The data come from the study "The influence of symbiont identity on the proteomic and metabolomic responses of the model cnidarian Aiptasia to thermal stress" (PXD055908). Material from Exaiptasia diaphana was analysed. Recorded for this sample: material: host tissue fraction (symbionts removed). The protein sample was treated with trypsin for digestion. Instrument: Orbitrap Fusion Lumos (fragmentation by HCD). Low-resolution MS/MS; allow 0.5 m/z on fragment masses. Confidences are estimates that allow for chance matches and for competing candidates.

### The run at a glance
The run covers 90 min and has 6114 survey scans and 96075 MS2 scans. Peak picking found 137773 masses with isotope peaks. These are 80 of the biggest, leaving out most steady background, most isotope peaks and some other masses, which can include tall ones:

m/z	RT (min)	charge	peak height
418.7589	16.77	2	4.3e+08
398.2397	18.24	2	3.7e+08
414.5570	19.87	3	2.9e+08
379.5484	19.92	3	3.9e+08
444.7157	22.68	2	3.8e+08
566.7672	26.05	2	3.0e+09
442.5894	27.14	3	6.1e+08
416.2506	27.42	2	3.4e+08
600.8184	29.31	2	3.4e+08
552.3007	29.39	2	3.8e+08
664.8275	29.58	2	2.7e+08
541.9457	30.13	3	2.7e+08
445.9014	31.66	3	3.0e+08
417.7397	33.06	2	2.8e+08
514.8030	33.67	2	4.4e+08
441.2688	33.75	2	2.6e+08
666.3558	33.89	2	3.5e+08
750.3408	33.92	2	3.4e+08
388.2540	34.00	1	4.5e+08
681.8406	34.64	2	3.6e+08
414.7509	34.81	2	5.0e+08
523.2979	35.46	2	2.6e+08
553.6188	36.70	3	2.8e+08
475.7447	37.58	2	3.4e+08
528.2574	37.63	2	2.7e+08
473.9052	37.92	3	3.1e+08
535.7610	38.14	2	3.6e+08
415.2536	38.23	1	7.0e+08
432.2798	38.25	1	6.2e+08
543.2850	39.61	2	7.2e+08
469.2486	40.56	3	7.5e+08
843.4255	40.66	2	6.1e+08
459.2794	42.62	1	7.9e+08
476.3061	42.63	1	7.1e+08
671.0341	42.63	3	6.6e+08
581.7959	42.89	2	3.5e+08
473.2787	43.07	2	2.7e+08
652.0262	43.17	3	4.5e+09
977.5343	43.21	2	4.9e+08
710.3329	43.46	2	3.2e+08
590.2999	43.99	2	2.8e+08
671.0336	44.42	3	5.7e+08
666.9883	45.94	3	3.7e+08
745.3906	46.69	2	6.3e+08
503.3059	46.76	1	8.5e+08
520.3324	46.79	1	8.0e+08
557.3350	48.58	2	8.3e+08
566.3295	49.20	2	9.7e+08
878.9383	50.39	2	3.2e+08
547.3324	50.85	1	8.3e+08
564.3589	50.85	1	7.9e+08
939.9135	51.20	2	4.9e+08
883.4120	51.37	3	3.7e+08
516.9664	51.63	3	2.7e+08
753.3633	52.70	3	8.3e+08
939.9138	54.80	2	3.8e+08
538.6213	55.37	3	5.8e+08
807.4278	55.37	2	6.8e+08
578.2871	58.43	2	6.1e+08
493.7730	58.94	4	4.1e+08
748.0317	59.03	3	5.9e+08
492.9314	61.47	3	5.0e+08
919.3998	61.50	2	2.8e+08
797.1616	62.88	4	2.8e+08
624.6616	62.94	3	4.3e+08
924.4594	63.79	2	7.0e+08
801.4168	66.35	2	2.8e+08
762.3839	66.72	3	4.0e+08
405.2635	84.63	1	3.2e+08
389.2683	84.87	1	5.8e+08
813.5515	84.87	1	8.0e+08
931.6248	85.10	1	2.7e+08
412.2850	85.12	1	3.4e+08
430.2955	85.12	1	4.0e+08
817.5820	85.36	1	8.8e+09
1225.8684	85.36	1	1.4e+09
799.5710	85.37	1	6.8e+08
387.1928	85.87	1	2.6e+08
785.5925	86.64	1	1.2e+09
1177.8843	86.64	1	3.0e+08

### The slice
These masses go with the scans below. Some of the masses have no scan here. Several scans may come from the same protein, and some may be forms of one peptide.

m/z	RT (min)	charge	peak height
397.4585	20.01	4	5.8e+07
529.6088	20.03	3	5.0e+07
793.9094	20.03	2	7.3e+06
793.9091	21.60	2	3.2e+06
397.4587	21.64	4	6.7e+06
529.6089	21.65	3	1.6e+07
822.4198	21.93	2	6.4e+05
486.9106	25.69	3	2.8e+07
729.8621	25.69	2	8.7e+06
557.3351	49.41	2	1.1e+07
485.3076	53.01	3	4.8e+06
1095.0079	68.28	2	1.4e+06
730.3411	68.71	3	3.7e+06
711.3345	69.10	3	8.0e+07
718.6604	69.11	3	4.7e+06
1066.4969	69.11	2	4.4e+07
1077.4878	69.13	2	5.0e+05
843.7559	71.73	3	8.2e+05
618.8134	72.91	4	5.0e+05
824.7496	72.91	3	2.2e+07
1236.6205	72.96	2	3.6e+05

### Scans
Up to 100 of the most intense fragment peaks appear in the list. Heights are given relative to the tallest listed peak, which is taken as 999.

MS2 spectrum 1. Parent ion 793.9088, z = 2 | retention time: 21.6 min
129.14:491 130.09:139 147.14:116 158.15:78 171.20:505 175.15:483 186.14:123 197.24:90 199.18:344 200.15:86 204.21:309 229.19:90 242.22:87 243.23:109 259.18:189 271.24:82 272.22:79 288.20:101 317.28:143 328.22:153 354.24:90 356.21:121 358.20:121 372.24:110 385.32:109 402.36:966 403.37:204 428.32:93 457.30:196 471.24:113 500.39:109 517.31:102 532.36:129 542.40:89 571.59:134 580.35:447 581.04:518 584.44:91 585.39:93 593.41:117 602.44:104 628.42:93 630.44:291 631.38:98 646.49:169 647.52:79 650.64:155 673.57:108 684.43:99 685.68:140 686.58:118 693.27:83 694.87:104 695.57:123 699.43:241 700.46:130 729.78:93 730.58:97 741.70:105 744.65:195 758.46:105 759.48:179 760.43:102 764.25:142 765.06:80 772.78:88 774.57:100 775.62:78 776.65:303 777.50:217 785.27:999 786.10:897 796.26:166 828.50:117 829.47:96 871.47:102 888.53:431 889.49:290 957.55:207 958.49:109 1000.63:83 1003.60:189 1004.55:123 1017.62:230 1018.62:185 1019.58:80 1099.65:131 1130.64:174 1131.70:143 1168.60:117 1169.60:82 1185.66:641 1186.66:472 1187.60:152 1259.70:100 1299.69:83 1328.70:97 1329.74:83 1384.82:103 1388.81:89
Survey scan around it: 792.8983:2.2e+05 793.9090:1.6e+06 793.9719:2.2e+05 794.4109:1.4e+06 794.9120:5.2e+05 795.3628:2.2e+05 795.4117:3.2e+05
Fragment annotation:
ion	m/z
y1 +R	175.15
y2 +L	288.20
y3 +N	402.36
y4 +D	517.31
y5 +I	630.44
y6 +E	759.48
y7 +E	888.53
y8 +D	1003.60
y9 2+ +R	580.35
y11 2+ +AD	673.57
b2 +KL	242.22
b4 +AD	428.32
b5 +R	584.44
b6 +D	699.43
b7 +E	828.50
b8 +E	957.55
b10 +ID	1185.66
b11 +N	1299.69
y1-NH3	158.15
y2-NH3	271.24
y3-NH3	385.32
y7-NH3	871.47
y11-NH3	1328.70
b10-NH3	1168.60
a12	1384.82
prec-H2O 2+	785.27
y3 isotope	403.37
y5 isotope	631.38
b6 isotope	700.46
y6 isotope	760.43
y7 isotope	889.49
b8 isotope	958.49
y8 isotope	1004.55
b10-NH3 isotope	1169.60
b10 isotope	1186.66
y11-NH3 isotope	1329.74
Call: KLADRDEEIDNLR
Probability correct: 0.99
From: Myosin heavy chain (A0A913XA98)

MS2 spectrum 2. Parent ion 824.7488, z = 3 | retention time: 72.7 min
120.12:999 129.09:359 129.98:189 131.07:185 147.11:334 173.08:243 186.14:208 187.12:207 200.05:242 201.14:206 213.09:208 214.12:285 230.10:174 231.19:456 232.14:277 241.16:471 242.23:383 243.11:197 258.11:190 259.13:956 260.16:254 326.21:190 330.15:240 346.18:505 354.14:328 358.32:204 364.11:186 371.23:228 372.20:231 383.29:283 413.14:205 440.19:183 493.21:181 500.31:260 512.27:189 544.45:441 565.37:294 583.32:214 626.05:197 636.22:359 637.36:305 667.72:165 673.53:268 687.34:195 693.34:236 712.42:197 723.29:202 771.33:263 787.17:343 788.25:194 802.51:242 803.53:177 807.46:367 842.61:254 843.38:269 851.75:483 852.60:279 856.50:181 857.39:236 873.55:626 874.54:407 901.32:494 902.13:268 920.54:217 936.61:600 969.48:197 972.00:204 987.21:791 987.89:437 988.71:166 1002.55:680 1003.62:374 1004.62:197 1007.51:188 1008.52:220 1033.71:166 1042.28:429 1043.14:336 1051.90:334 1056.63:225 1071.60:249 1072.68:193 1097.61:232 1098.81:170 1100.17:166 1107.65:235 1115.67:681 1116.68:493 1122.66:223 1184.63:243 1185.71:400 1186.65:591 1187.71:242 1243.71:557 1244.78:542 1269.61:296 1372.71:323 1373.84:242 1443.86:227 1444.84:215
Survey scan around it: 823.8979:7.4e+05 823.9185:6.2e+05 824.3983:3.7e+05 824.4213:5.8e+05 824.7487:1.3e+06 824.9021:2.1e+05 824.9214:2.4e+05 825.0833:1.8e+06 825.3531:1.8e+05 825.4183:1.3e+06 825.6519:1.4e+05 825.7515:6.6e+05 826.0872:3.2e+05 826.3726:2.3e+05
Fragment annotation:
ion	m/z
y1 +K	147.11
y5	544.45
y6 +E	673.53
y7 +E	802.51
y8 +A	873.55
y9 +E	1002.55
y10 +L	1115.67
y11 +A	1186.65
y12 +G	1243.71
y13 +E	1372.71
y14 +A	1443.86
y15 2+ +E	787.17
y16 2+ +E	851.75
y17 2+ +V	901.32
y18 2+ +A	936.61
y19 2+ +T	987.21
b2 +EE	259.13
b3 +L	372.20
b4 +Q	500.31
b7 +TAV	771.33
y1-H2O	129.09
y8-NH3	856.50
y10-H2O	1097.61
y16-H2O 2+	842.61
b2-H2O	241.16
b5-H2O	583.32
a2	231.19
y8 isotope	874.54
y9 isotope	1003.62
y10 isotope	1116.68
y11 isotope	1187.71
y12 isotope	1244.78
y13 isotope	1373.84
y14 isotope	1444.84
Call: EELQTAVEEAEGALEAEEGKVLK
Probability correct: 0.99
From: Myosin heavy chain (A0A913XA98)

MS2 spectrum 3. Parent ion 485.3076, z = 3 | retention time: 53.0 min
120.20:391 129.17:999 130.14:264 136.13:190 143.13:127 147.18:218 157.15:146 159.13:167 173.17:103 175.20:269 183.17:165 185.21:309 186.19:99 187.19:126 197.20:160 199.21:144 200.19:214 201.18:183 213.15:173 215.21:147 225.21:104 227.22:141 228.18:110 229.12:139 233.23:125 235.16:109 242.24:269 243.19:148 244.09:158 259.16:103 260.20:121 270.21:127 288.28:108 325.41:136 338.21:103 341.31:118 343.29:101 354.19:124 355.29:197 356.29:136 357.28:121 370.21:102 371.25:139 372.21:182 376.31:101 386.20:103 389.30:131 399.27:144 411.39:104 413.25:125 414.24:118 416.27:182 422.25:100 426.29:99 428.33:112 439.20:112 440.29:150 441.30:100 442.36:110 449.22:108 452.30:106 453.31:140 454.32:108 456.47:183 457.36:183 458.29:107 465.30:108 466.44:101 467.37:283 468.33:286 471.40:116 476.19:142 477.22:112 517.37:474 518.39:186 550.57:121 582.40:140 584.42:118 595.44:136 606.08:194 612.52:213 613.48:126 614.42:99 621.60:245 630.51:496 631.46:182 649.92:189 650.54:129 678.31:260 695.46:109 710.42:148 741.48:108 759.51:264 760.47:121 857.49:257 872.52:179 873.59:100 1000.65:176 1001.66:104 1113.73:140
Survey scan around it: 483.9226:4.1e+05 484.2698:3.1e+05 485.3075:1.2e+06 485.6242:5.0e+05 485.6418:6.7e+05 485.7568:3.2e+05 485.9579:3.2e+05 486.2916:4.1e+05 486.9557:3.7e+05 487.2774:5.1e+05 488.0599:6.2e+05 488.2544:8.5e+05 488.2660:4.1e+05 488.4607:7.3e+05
Fragment annotation:
ion	m/z
y1 +R	175.20
y2 +L	288.28
y3 +Q	416.27
y4 +T	517.37
y5 +L	630.51
y6 +E	759.51
y7 +L	872.52
y8 +Q	1000.65
y9 +I	1113.73
y10 2+ +K	621.60
y11 2+ +L	678.31
b2 +VL	213.15
b3 +K	341.31
b5 +IQ	582.40
b6 +L	695.46
a2	185.21
y4 isotope	518.39
y5 isotope	631.46
y6 isotope	760.47
y7 isotope	873.59
y8 isotope	1001.66
Call: VLKIQLELTQLR
Probability correct: 0.99
From: Myosin heavy chain (A0A913XA98)

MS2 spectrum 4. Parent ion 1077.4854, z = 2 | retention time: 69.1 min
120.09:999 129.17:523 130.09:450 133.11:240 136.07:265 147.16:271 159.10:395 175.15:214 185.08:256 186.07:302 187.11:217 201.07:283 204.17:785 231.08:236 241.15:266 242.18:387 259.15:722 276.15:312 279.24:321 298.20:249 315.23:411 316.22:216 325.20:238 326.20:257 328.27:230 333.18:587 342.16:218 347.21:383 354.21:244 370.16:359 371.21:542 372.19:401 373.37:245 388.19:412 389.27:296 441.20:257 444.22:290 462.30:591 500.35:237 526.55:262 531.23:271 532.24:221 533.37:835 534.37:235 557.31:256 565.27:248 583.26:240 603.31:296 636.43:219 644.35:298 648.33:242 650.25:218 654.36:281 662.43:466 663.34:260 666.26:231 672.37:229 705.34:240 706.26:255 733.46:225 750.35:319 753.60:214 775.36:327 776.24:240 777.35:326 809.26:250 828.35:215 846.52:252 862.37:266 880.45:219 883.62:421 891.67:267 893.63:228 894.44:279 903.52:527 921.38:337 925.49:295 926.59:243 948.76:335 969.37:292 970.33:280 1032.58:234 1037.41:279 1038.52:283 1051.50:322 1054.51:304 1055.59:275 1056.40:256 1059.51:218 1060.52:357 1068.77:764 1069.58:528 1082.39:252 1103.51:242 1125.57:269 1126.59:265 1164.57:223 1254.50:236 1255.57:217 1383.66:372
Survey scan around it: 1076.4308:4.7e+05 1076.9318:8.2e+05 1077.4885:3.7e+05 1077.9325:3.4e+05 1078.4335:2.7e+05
Against scan 2, the neutral mass is about 318.27 Da lighter. Recurring here: scan 2's b2, b4 and y1. Shifted by that mass, divided by the ion's charge: scan 2's y18 2+ to 777.35 (y15 2+ here).
Fragment annotation:
ion	m/z
y1 +K	147.16
y2 +G	204.17
y3 +E	333.18
y4 +E	462.30
y5 +A	533.37
y6 +E	662.43
y7 +L	775.36
y8 +A	846.52
y9 +G	903.52
y10 +E	1032.58
y11 +A	1103.51
y13 +E[+21.9819]E	1383.66
y15 2+ +AV	777.35
y18 2+ +LQT	948.76
b2 +EE	259.15
b4 +LQ	500.35
b6 +TA	672.37
b9 +VE[+21.9819]E	1051.50
y1-H2O	129.17
b2-H2O	241.15
b3-H2O	354.21
b5-H2O	583.26
b6-H2O	654.36
a2	231.08
a8	894.44
a6 or y6-H2O	644.35
prec-H2O 2+	1068.77
y5 isotope	534.37
y6 isotope	663.34
Call: EELQTAVEEAEGALEAEEGK with a sodium ion in place of a proton (+21.982 Da); the site is not settled
Probability correct: 0.90
From: Myosin heavy chain (A0A913XA98)

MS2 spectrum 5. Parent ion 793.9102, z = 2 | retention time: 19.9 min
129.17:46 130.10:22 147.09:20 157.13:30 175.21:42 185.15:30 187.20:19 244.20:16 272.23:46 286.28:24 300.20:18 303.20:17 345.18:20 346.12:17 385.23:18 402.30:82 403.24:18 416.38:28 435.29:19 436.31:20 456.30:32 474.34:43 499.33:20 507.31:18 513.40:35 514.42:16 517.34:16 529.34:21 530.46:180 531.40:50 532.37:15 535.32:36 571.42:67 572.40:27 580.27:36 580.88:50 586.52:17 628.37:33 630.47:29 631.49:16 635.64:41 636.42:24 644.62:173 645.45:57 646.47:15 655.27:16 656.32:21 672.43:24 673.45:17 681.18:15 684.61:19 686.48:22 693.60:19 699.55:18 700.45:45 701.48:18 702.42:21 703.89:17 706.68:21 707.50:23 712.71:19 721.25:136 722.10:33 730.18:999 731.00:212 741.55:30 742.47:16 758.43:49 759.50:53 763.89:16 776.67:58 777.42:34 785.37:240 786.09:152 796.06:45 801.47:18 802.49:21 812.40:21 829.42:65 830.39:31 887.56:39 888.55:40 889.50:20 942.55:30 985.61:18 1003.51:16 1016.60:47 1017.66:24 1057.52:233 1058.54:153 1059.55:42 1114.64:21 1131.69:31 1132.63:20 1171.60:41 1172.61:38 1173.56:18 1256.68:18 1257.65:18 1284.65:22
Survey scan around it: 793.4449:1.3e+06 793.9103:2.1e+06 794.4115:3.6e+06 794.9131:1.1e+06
Fragment annotation:
ion	m/z
y3 +LRK	416.38
y4 +N	530.46
y5 +D	645.45
y6 +I	758.43
y7 +E	887.56
y8 +E	1016.60
y9 +D	1131.69
y10 2+ +R	644.62
b2 +LA	185.15
b4 +DR	456.30
b5 +D	571.42
b6 +E	700.45
b7 +E	829.42
b8 +I	942.55
b9 +D	1057.52
b10 +N	1171.60
b11 +L	1284.65
b12 2+ +R	721.25
y1-H2O	129.17
y2-NH3	286.28
y4-NH3	513.40
y5-NH3	628.37
y6-NH3	741.55
y9-NH3	1114.64
b7-NH3	812.40
a2	157.13
a3	272.23
a6	672.43
y4-NH3 isotope	514.42
y4 isotope	531.40
b5 isotope	572.40
y5 isotope	646.47
b6 isotope	701.48
y6-NH3 isotope	742.47
b7 isotope	830.39
y8 isotope	1017.66
b9 isotope	1058.54
y9 isotope	1132.63
Call: LADRDEEIDNLRK
Probability correct: 0.99
From: Myosin heavy chain (A0A913XA98)

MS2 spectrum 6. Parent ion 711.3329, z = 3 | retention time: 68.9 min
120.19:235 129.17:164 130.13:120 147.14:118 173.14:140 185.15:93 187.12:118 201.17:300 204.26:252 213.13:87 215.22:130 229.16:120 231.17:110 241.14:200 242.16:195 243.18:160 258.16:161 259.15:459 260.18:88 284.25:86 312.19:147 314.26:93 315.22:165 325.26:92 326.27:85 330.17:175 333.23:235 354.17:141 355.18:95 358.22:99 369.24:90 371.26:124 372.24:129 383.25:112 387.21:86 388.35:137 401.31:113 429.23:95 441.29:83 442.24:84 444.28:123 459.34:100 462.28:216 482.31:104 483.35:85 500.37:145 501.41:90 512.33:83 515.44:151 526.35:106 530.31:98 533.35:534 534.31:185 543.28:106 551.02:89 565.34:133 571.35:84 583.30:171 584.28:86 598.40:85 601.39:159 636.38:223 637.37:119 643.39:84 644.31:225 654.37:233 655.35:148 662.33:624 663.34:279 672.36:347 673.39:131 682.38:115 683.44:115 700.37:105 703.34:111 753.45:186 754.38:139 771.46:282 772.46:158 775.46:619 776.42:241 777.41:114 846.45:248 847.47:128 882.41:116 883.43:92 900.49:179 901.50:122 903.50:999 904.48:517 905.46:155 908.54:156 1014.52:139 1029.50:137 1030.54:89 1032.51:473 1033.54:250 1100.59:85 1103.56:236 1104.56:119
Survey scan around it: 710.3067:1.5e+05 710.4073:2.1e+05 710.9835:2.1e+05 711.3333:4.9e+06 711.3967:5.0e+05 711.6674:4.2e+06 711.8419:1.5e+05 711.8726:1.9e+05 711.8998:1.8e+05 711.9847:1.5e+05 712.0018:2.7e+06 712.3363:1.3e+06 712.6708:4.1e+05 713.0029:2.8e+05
Compared with scan 4, the neutral mass is about 21.98 Da lighter. The peaks in common include that scan's y4, y5, y6, y7, y8, y9, y10 and y11. Moved by the same mass: that scan's b9 to 1029.50.
Fragment annotation:
ion	m/z
y1 +K	147.14
y2 +G	204.26
y3 +E	333.23
y4 +E	462.28
y5 +A	533.35
y6 +E	662.33
y7 +L	775.46
y8 +A	846.45
y9 +G	903.50
y10 +E	1032.51
y11 +A	1103.56
b2 +EE	259.15
b3 +L	372.24
b4 +Q	500.37
b5 +T	601.39
b6 +A	672.36
b7 +V	771.46
b9 +EE	1029.50
b10 +A	1100.59
b10 2+	551.02
y1-H2O	129.17
y3-H2O	315.22
y4-H2O	444.28
b2-H2O	241.14
b3-H2O	354.17
b4-H2O	482.31
b5-H2O	583.30
b6-H2O	654.37
b7-H2O	753.45
a2	231.17
b8 or b17 2+	900.49
y5 isotope	534.31
y6 isotope	663.34
b6 isotope	673.39
b7 isotope	772.46
y7 isotope	776.42
y8 isotope	847.47
y9 isotope	904.48
b9 isotope	1030.54
y10 isotope	1033.54
y11 isotope	1104.56
Call: EELQTAVEEAEGALEAEEGK
Probability correct: 0.99
From: Myosin heavy chain (A0A913XA98)

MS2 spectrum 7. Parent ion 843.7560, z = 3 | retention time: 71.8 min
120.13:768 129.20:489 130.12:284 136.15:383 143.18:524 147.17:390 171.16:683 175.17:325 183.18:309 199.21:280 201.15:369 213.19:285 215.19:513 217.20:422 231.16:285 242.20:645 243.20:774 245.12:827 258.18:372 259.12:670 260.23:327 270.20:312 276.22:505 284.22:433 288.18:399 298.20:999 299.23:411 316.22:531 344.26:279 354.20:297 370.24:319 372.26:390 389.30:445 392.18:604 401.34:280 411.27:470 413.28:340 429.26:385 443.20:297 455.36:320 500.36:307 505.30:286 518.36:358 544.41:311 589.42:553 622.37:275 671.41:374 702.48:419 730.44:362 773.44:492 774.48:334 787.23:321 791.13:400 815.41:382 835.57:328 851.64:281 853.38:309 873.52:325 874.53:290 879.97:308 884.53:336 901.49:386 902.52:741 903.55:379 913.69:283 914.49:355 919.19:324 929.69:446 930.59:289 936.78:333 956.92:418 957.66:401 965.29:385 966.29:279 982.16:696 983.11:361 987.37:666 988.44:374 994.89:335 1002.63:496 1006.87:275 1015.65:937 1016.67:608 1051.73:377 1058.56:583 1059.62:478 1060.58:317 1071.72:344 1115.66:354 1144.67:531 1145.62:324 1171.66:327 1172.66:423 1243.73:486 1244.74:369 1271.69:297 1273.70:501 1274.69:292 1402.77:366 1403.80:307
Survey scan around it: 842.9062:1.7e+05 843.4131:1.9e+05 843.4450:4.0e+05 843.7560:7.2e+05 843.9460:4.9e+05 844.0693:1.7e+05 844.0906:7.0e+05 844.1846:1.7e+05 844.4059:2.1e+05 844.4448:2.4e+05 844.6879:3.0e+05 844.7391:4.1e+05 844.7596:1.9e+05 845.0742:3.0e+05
Fragment annotation:
ion	m/z
y1 +K	147.17
y5	544.41
y8 +AEE	873.52
y9 +E	1002.63
y10 +L	1115.66
y12 +GA	1243.73
y12 2+	622.37
y15 2+ +E[+57.0215]AE	815.41
y16 2+ +E	879.97
y17 2+ +V	929.69
y18 2+ +A	965.29
y19 2+ +T	1015.65
b2 +EE	259.12
b3 +L	372.26
b4 +Q	500.36
b3-H2O	354.20
a2	231.16
a3	344.26
y19-H2O 2+ or y19-NH3 2+	1006.87
y12 isotope	1244.74
Call: EELQTAVEE[+57.0215]AEGALEAEEGKVLK
Probability correct: 0.20
Not ruled out: EELQTAVEEAE[+57.0215]GALEAEEGKVLK (prob. 0.20); EELQTAVEEAEGALEAEE[+57.0215]GKVLK (prob. 0.10); EELQTAVE[+57.0215]EAEGALEAEEGKVLK (prob. 0.10)
Same sequence; the site is what is uncertain.
From: Myosin heavy chain (A0A913XA98), if the peptide is right

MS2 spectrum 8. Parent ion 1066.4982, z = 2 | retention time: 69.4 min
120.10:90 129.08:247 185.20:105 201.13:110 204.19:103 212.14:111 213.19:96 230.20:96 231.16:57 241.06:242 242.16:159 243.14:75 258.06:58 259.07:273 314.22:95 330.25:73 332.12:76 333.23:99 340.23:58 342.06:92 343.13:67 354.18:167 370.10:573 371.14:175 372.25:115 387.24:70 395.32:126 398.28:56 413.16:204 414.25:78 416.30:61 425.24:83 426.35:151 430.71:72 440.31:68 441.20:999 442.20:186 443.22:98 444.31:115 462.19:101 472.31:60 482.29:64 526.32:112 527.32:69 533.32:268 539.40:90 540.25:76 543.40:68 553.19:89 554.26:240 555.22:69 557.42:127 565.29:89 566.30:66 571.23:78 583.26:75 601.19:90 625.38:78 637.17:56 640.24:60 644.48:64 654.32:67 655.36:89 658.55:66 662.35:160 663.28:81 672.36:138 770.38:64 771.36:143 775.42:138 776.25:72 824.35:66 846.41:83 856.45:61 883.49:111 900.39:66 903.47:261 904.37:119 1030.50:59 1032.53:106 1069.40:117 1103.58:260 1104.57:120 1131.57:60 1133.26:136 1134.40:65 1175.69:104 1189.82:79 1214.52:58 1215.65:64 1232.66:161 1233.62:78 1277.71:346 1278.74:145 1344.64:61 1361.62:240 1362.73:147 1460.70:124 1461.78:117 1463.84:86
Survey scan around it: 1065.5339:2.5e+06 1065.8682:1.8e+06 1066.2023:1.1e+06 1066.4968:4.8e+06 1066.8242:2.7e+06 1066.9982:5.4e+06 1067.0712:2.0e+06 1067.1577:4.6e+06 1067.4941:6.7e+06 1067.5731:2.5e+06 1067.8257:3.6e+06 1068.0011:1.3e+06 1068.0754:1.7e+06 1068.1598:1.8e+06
The same neutral mass as scan 6, in a different charge state and at about the same time. Shared peaks include that scan's y4, y5, y6, y7, y8, y9, y10 and y11.
Fragment annotation:
ion	m/z
y2 +GK	204.19
y3 +E	333.23
y4 +E	462.19
y5 +A	533.32
y6 +E	662.35
y7 +L	775.42
y8 +A	846.41
y9 +G	903.47
y10 +E	1032.53
y11 +A	1103.58
y12 +E	1232.66
y13 +E	1361.62
y14 +V	1460.70
b2 +EE	259.07
b3 +L	372.25
b5 +QT	601.19
b6 +A	672.36
b7 +V	771.36
b8 +E	900.39
y1-H2O	129.08
y12-H2O	1214.52
y12-NH3	1215.65
y13-NH3	1344.64
b2-H2O	241.06
b3-H2O	354.18
b4-H2O	482.29
b5-H2O	583.26
b6-H2O	654.32
b6-NH3	655.36
b8-NH3	883.49
a4	472.31
y6 isotope	663.28
y7 isotope	776.25
y9 isotope	904.37
y11 isotope	1104.57
y12 isotope	1233.62
y13 isotope	1362.73
y14 isotope	1461.78
Call: EELQTAVEEAEGALEAEEGK
Probability correct: 0.99
From: Myosin heavy chain (A0A913XA98)

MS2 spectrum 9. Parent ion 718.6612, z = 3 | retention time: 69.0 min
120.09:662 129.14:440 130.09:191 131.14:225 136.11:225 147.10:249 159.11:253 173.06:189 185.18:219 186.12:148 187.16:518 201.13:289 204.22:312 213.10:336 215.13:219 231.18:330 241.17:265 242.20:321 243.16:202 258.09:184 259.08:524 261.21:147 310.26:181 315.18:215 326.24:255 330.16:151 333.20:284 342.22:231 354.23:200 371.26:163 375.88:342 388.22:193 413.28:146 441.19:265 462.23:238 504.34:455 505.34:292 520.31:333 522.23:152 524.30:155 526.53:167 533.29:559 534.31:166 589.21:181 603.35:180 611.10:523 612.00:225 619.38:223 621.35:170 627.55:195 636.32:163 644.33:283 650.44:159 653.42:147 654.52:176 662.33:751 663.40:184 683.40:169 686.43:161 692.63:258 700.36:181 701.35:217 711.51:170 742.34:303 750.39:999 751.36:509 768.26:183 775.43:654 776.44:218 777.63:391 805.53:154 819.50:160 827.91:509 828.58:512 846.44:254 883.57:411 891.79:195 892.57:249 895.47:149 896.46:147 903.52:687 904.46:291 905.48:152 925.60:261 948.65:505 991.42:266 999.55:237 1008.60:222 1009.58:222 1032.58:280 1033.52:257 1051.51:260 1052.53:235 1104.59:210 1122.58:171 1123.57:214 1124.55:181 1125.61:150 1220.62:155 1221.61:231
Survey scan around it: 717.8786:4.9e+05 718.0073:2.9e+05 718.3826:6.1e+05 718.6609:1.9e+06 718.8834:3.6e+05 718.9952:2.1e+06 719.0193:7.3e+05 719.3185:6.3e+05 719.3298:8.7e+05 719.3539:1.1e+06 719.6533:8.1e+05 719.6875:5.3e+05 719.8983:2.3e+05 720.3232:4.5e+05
Same neutral mass as scan 4, in a different charge state and at about the same time. A modification may sit on another residue here, which would move the fragments between the two sites. The peaks in common include scan 4's y5, y6, y7, y8, y9, y10, y15 2+ and y18 2+.
Fragment annotation:
ion	m/z
y1 +K	147.10
y2 +G	204.22
y3 +E	333.20
y4 +E	462.23
y5 +A	533.29
y6 +E	662.33
y7 +L	775.43
y7 2+	388.22
y8 +A	846.44
y9 +G	903.52
y10 +E	1032.58
y13 2+ +EE[+21.9819]A	692.63
y15 2+ +AV	777.63
y16 2+ +T	827.91
y18 2+ +LQ	948.65
b2 +EE	259.08
b9	1051.51
b10 +A	1122.58
y1-H2O	129.14
y3-H2O	315.18
b3-H2O	354.23
a2	231.18
y6-H2O or a6	644.33
y5 isotope	534.31
y6 isotope	663.40
y7 isotope	776.44
y9 isotope	904.46
Call: EELQTAVEEAEGALEAEEGK and a sodium ion in place of a proton (+21.982 Da), position not fixed by the fragments
Probability correct: 0.90
From: Myosin heavy chain (A0A913XA98)

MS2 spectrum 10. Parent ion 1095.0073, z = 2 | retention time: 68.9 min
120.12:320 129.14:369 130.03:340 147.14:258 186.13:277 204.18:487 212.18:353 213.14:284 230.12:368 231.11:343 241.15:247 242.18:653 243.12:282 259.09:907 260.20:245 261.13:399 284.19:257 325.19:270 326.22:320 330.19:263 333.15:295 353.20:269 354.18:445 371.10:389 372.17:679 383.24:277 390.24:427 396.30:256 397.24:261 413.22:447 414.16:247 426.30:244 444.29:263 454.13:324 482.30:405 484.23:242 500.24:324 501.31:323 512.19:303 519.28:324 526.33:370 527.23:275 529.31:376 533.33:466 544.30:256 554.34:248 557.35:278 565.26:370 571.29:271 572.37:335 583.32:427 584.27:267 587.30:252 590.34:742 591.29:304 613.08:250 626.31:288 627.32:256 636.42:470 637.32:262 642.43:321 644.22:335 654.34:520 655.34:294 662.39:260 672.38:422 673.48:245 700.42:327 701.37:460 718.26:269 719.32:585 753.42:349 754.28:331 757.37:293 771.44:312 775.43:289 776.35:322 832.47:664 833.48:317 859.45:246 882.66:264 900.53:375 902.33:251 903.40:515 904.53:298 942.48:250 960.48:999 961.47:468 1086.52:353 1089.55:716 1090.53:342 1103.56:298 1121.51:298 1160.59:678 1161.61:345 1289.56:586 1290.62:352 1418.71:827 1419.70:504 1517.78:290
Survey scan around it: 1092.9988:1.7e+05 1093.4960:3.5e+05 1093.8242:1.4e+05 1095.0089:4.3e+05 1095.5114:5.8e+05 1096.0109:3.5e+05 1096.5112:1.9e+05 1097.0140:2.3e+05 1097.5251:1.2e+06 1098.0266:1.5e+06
Fragment annotation:
ion	m/z
y1 +K	147.14
y2 +G	204.18
y3 +E[+57.0215]	390.24
y4 +E	519.28
y5 +A	590.34
y6 +E	719.32
y7 +L	832.47
y8 +A	903.40
y9 +G	960.48
y10 +E	1089.55
y11 +A	1160.59
y12 +E	1289.56
y13 +E	1418.71
y14 +V	1517.78
b2 +EE	259.09
b3 +L	372.17
b4 +Q	500.24
b6 +TA	672.38
b7 +V	771.44
b8 +E	900.53
y1-H2O	129.14
y2-H2O	186.13
y9-H2O	942.48
b2-H2O	241.15
b3-H2O	354.18
b4-H2O	482.30
b5-H2O	583.32
b6-H2O	654.34
b7-H2O	753.42
y5 isotope	591.29
y7 isotope	833.48
y8 isotope	904.53
y9 isotope	961.47
y10 isotope	1090.53
y11 isotope	1161.61
y12 isotope	1290.62
y13 isotope	1419.70
Call: EELQTAVEEAEGALEAEE[+57.0215]GK
Probability correct: 0.40
Not ruled out: EELQTAVEEAEGALEAE[+57.0215]EGK (prob. 0.30)
Same sequence; the site is what is uncertain.
From: Myosin heavy chain (A0A913XA98), if the peptide is right

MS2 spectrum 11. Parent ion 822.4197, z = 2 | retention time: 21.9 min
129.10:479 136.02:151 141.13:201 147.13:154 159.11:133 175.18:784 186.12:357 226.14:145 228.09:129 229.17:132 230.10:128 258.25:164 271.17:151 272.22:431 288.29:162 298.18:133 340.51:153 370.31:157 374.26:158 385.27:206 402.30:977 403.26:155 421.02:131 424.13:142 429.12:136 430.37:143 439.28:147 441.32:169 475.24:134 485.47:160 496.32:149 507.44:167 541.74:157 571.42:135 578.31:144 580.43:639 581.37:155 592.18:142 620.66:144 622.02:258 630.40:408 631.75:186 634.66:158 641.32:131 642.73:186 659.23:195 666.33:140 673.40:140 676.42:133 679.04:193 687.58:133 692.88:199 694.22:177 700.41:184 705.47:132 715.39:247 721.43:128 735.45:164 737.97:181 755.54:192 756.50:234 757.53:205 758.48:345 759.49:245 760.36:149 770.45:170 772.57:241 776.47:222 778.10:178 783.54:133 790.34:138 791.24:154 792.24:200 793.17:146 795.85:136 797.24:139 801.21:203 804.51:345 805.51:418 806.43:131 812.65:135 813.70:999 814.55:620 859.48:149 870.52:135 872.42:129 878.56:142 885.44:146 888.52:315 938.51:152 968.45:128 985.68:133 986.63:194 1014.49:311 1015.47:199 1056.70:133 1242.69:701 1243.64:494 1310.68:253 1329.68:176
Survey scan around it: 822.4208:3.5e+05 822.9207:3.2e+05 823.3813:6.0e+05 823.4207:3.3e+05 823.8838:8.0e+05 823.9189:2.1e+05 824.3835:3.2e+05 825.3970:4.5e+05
Fragment annotation:
ion	m/z
y1 +R	175.18
y2 +L	288.29
y3 +N	402.30
y5 +ID	630.40
y6 +E	759.49
y7 +E	888.52
y9 2+ +RD	580.43
y10 2+ +D[+57.0215]	666.33
y12 2+ +LA	758.48
b4	485.47
b5 +R	641.32
b6 +D	756.50
b7 +E	885.44
b8 +E	1014.49
b10 +ID	1242.69
y3-NH3	385.27
y7-H2O	870.52
prec-H2O 2+	813.70
y3 isotope	403.26
y6 isotope	760.36
b8 isotope	1015.47
b10 isotope	1243.64
Call: KLAD[+57.0215]RDEEIDNLR
Probability correct: 0.25
From: Myosin heavy chain (A0A913XA98), if the peptide is right

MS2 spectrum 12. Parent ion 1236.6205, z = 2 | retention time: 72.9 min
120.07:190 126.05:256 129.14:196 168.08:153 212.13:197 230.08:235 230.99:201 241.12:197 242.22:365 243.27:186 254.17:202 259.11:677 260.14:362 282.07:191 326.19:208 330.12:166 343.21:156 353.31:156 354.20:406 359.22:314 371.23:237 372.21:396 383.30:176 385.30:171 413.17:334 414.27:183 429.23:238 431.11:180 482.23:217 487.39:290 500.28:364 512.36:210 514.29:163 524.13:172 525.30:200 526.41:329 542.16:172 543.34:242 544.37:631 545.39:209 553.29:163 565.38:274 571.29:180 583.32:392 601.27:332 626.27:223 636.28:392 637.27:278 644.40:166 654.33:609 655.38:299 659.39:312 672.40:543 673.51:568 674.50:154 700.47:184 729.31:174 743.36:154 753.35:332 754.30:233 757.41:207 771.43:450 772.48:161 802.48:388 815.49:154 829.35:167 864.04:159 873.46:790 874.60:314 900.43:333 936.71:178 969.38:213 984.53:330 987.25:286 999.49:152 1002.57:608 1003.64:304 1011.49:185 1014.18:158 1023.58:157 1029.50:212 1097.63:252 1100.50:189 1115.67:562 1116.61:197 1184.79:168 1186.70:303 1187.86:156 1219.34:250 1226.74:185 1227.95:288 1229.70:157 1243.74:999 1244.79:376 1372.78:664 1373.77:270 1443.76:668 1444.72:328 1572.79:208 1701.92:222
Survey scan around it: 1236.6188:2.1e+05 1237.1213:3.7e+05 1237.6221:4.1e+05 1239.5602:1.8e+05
Same neutral mass as scan 2, in a different charge state and at about the same time. Shared peaks include scan 2's y9, y10, y11, y12, y13, y14, y18 2+ and y19 2+.
Fragment annotation:
ion	m/z
y3 +VLK	359.22
y4 +K	487.39
y5 +G	544.37
y6 +E	673.51
y7 +E	802.48
y8 +A	873.46
y9 +E	1002.57
y10 +L	1115.67
y11 +A	1186.70
y12 +G	1243.74
y13 +E	1372.78
y14 +A	1443.76
y15 +E	1572.79
y16 +E	1701.92
y18 2+ +AV	936.71
y19 2+ +T	987.25
b2 +EE	259.11
b3 +L	372.21
b4 +Q	500.28
b5 +T	601.27
b6 +A	672.40
b7 +V	771.43
b8 +E	900.43
b9 +E	1029.50
b10 +A	1100.50
b11 +E	1229.70
y1-H2O	129.14
y2-H2O	242.22
y5-H2O	526.41
y10-H2O	1097.63
b2-H2O	241.12
b3-H2O	354.20
b4-H2O	482.23
b5-H2O	583.32
b6-H2O	654.33
b7-H2O	753.35
b9-H2O	1011.49
a6	644.40
a7	743.36
y5 isotope	545.39
y6 isotope	674.50
b7 isotope	772.48
y8 isotope	874.60
y9 isotope	1003.64
y10 isotope	1116.61
y11 isotope	1187.86
y12 isotope	1244.79
y13 isotope	1373.77
y14 isotope	1444.72
Call: EELQTAVEEAEGALEAEEGKVLK
Probability correct: 0.99
From: Myosin heavy chain (A0A913XA98)

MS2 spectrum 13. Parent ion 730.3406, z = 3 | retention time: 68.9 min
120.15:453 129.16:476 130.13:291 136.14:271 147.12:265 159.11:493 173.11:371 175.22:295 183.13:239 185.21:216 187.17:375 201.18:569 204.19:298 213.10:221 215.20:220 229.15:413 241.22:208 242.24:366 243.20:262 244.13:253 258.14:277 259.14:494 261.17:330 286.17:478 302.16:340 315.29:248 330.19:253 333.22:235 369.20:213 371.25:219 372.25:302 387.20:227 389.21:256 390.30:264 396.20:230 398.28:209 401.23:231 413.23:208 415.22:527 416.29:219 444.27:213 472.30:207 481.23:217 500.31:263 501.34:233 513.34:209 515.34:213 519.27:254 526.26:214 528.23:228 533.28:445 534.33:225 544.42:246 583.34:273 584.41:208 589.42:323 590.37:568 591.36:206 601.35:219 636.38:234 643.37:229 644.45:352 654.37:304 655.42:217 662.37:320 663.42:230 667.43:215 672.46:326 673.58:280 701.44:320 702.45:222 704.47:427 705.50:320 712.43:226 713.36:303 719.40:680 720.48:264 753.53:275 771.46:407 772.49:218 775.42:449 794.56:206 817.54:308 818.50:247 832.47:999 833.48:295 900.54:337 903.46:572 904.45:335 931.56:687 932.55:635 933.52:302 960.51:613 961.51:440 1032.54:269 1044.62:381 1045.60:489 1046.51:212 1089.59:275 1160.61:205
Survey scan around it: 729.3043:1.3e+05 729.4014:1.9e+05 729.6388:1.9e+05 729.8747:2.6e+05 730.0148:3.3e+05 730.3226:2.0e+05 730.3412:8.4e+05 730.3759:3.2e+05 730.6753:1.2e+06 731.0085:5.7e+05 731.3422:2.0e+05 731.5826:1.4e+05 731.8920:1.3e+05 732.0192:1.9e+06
Compared with scan 8, this peptide measures about 57.02 Da heavier. Shared peaks include that scan's b2, b3, b5, b6, b7, b8, y2 and y3. Shifted by that mass: that scan's y4 to 519.27, y5 to 590.37, y6 to 719.40, y7 to 832.47, y8 to 903.46.
Fragment annotation:
ion	m/z
y1 +K	147.12
y2 +G	204.19
y3 +E	333.22
y4 +E[+57.0215]	519.27
y5 +A	590.37
y6 +E	719.40
y7 +L	832.47
y8 +A	903.46
y9 +G	960.51
y10 +E	1089.59
y11 +A	1160.61
b2 +EE	259.14
b3 +L	372.25
b4 +Q	500.31
b5 +T	601.35
b6 +A	672.46
b7 +V	771.46
b8 +E	900.54
y1-H2O	129.16
b5-H2O	583.34
b6-H2O	654.37
a4	472.30
y5 isotope	591.36
y6 isotope	720.48
b7 isotope	772.49
y7 isotope	833.48
y8 isotope	904.45
y9 isotope	961.51
Call: EELQTAVEEAEGALEAE[+57.0215]EGK
Probability correct: 0.50
Not ruled out: EELQTAVEEAEGALEAEE[+57.0215]GK (prob. 0.10); EELQTAVEEAEGALE[+57.0215]AEEGK (prob. 0.10)
Same sequence; the site is what is uncertain.
From: Myosin heavy chain (A0A913XA98), if the peptide is right

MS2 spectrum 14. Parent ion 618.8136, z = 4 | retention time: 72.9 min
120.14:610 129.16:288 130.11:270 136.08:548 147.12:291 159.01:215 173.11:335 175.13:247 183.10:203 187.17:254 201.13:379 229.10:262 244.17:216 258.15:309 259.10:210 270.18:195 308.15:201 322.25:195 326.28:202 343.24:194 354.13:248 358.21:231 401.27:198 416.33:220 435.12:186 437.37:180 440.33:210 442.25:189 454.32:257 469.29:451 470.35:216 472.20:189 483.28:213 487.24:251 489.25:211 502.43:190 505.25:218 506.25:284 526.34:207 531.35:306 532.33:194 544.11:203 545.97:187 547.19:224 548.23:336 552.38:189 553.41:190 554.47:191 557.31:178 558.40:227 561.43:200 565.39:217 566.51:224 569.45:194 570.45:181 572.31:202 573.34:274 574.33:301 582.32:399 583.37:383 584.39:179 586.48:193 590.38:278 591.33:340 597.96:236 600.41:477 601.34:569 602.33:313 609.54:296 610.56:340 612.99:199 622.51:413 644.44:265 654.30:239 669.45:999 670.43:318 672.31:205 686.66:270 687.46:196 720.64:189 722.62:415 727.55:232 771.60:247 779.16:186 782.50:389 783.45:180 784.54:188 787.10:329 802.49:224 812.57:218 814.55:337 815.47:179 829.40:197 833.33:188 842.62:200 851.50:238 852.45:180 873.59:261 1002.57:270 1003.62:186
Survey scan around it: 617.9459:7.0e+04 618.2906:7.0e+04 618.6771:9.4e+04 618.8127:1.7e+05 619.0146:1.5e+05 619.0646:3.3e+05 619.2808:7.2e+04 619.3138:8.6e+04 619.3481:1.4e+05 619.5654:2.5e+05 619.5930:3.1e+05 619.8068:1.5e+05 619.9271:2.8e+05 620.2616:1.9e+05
The same neutral mass as scan 2, at another charge and at about the same time. Shared peaks include that scan's y1, y7, y8, y9, y15 2+ and y16 2+.
Fragment annotation:
ion	m/z
y1 +K	147.12
y4 +KVL	487.24
y7 +EEG	802.49
y8 +A	873.59
y9 +E	1002.57
y12 2+ +GAL	622.51
y14 2+ +AE	722.62
y15 2+ +E	787.10
y16 2+ +E	851.50
b5	601.34
b6 +A	672.31
y4-H2O	469.29
b3-H2O	354.13
b6-H2O	654.30
y9 isotope	1003.62
Call: EELQTAVEEAEGALEAEEGKVLK
Probability correct: 0.99
From: Myosin heavy chain (A0A913XA98)

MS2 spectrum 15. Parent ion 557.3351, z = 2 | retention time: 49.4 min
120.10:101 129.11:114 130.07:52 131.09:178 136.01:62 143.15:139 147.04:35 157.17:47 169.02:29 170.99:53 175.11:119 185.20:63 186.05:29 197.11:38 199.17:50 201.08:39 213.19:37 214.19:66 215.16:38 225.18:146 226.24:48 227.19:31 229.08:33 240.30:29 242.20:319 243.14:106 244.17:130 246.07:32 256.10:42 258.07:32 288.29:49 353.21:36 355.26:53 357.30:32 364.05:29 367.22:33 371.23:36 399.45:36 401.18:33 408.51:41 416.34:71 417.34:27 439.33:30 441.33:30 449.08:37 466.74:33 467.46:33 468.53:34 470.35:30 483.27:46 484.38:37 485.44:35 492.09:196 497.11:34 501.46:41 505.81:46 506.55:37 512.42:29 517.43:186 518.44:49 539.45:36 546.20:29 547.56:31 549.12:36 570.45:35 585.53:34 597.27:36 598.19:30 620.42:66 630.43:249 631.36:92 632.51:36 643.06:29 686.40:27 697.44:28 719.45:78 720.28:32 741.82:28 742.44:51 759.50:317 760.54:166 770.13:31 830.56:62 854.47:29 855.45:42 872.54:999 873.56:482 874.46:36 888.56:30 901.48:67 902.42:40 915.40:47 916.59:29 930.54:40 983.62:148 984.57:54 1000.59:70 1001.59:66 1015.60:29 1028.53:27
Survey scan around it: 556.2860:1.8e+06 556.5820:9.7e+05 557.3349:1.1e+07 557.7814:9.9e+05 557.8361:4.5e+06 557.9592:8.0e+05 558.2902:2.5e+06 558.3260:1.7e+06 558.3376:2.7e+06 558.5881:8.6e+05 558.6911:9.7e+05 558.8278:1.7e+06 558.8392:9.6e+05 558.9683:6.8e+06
Compared with scan 3, this peptide measures about 340.25 Da lighter. The peaks in common include that scan's y1, y2, y3, y4, y5, y6, y7 and y8. Shifted by that mass: scan 3's b5 to 242.20 (b2 here), b6 to 355.26 (b3 here).
Fragment annotation:
ion	m/z
y1 +R	175.11
y2 +L	288.29
y3 +Q	416.34
y4 +T	517.43
y5 +L	630.43
y6 +E	759.50
y7 +L	872.54
y8 +Q	1000.59
b2 +IQ	242.20
b3 +L	355.26
y1-H2O	157.17
y6-NH3	742.44
y8-NH3	983.62
y8-H2O 2+	492.09
b2-NH3	225.18
a2	214.19
y3 isotope	417.34
y4 isotope	518.44
y5 isotope	631.36
y6 isotope	760.54
y7 isotope	873.56
y8-NH3 isotope	984.57
Call: IQLELTQLR
Probability correct: 0.99
From: Myosin heavy chain (A0A913XA98)

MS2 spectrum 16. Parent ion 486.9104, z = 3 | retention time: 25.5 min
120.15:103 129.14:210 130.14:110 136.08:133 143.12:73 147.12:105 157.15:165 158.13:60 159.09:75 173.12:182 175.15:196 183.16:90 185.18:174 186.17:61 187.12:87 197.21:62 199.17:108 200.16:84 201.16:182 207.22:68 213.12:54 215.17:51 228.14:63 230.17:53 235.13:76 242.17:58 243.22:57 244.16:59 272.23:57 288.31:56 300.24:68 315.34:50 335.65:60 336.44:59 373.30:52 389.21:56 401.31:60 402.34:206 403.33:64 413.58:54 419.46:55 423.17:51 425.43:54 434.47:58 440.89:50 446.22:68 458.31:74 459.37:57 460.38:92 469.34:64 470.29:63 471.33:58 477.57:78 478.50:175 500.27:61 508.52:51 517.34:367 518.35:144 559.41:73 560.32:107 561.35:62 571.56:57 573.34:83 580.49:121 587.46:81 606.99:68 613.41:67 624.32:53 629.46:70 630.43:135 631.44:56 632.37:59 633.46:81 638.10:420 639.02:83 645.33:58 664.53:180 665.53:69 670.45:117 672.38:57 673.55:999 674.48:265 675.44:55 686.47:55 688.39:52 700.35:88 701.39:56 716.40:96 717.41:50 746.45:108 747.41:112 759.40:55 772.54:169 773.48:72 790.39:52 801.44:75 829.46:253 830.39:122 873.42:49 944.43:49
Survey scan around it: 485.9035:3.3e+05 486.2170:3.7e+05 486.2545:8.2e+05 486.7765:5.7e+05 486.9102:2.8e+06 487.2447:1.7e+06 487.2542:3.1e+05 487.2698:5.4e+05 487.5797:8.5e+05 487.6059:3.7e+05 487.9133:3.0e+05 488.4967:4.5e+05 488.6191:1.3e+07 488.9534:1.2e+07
Compared with scan 1, the neutral mass is about 128.09 Da lighter. The peaks in common include that scan's y1, y2, y3, y4, y5, y6, y9 2+ and y11 2+. Shifted by that mass: scan 1's b4 to 300.24 (b3 here), b7 to 700.35 (b6 here), b8 to 829.46 (b7 here).
Fragment annotation:
ion	m/z
y1 +R	175.15
y2 +L	288.31
y3 +N	402.34
y4 +D	517.34
y5 +I	630.43
y6 +E	759.40
y9 2+ +RDE	580.49
y10 2+ +D	638.10
y11 2+ +A	673.55
b2 +LA	185.18
b3 +D	300.24
b6 +RDE	700.35
b7 +E	829.46
y4-NH3	500.27
y5-NH3	613.41
y11-H2O 2+	664.53
a3	272.23
a2 or y1-H2O	157.15
y3 isotope	403.33
y4 isotope	518.35
y5 isotope	631.44
b7 isotope	830.39
Call: LADRDEEIDNLR
Probability correct: 0.99
From: Myosin heavy chain (A0A913XA98)

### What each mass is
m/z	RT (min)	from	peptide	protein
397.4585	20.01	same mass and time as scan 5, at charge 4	LADRDEEIDNLRK	Myosin heavy chain (A0A913XA98)
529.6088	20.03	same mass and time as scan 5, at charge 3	LADRDEEIDNLRK	Myosin heavy chain (A0A913XA98)
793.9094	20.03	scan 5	LADRDEEIDNLRK	Myosin heavy chain (A0A913XA98)
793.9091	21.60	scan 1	KLADRDEEIDNLR	Myosin heavy chain (A0A913XA98)
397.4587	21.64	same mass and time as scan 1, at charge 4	KLADRDEEIDNLR	Myosin heavy chain (A0A913XA98)
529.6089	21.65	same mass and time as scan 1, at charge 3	KLADRDEEIDNLR	Myosin heavy chain (A0A913XA98)
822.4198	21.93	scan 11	KLAD[+57.0215]RDEEIDNLR (only a guess)	Myosin heavy chain (A0A913XA98), if the peptide is right
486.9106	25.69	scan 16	LADRDEEIDNLR	Myosin heavy chain (A0A913XA98)
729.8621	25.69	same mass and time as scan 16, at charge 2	LADRDEEIDNLR	Myosin heavy chain (A0A913XA98)
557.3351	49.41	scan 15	IQLELTQLR	Myosin heavy chain (A0A913XA98)
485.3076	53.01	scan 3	VLKIQLELTQLR	Myosin heavy chain (A0A913XA98)
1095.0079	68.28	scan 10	EELQTAVEEAEGALEAEE[+57.0215]GK (only a guess)	Myosin heavy chain (A0A913XA98), if the peptide is right
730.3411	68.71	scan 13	EELQTAVEEAEGALEAE[+57.0215]EGK (uncertain)	Myosin heavy chain (A0A913XA98), if the peptide is right
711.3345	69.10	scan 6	EELQTAVEEAEGALEAEEGK	Myosin heavy chain (A0A913XA98)
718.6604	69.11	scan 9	EELQTAVEEAEGALEAEEGK, carrying a sodium ion in place of a proton (+21.982 Da) at an undetermined site	Myosin heavy chain (A0A913XA98)
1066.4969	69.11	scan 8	EELQTAVEEAEGALEAEEGK	Myosin heavy chain (A0A913XA98)
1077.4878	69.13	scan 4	EELQTAVEEAEGALEAEEGK with a sodium ion in place of a proton (+21.982 Da) (unlocalised)	Myosin heavy chain (A0A913XA98)
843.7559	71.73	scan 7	EELQTAVEE[+57.0215]AEGALEAEEGKVLK (only a guess)	Myosin heavy chain (A0A913XA98), if the peptide is right
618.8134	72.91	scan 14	EELQTAVEEAEGALEAEEGKVLK	Myosin heavy chain (A0A913XA98)
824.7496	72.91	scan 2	EELQTAVEEAEGALEAEEGKVLK	Myosin heavy chain (A0A913XA98)
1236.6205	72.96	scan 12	EELQTAVEEAEGALEAEEGKVLK	Myosin heavy chain (A0A913XA98)

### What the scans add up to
- Scans 1, 2, 3, 4, 5, 6, 8, 9, 12, 14, 15 and 16: 7 peptides of Myosin heavy chain (A0A913XA98). These scans cover residues 1524-1555 and 1561-1574 of its 1944 residues. Scans 7, 10, 11 and 13 may belong here too.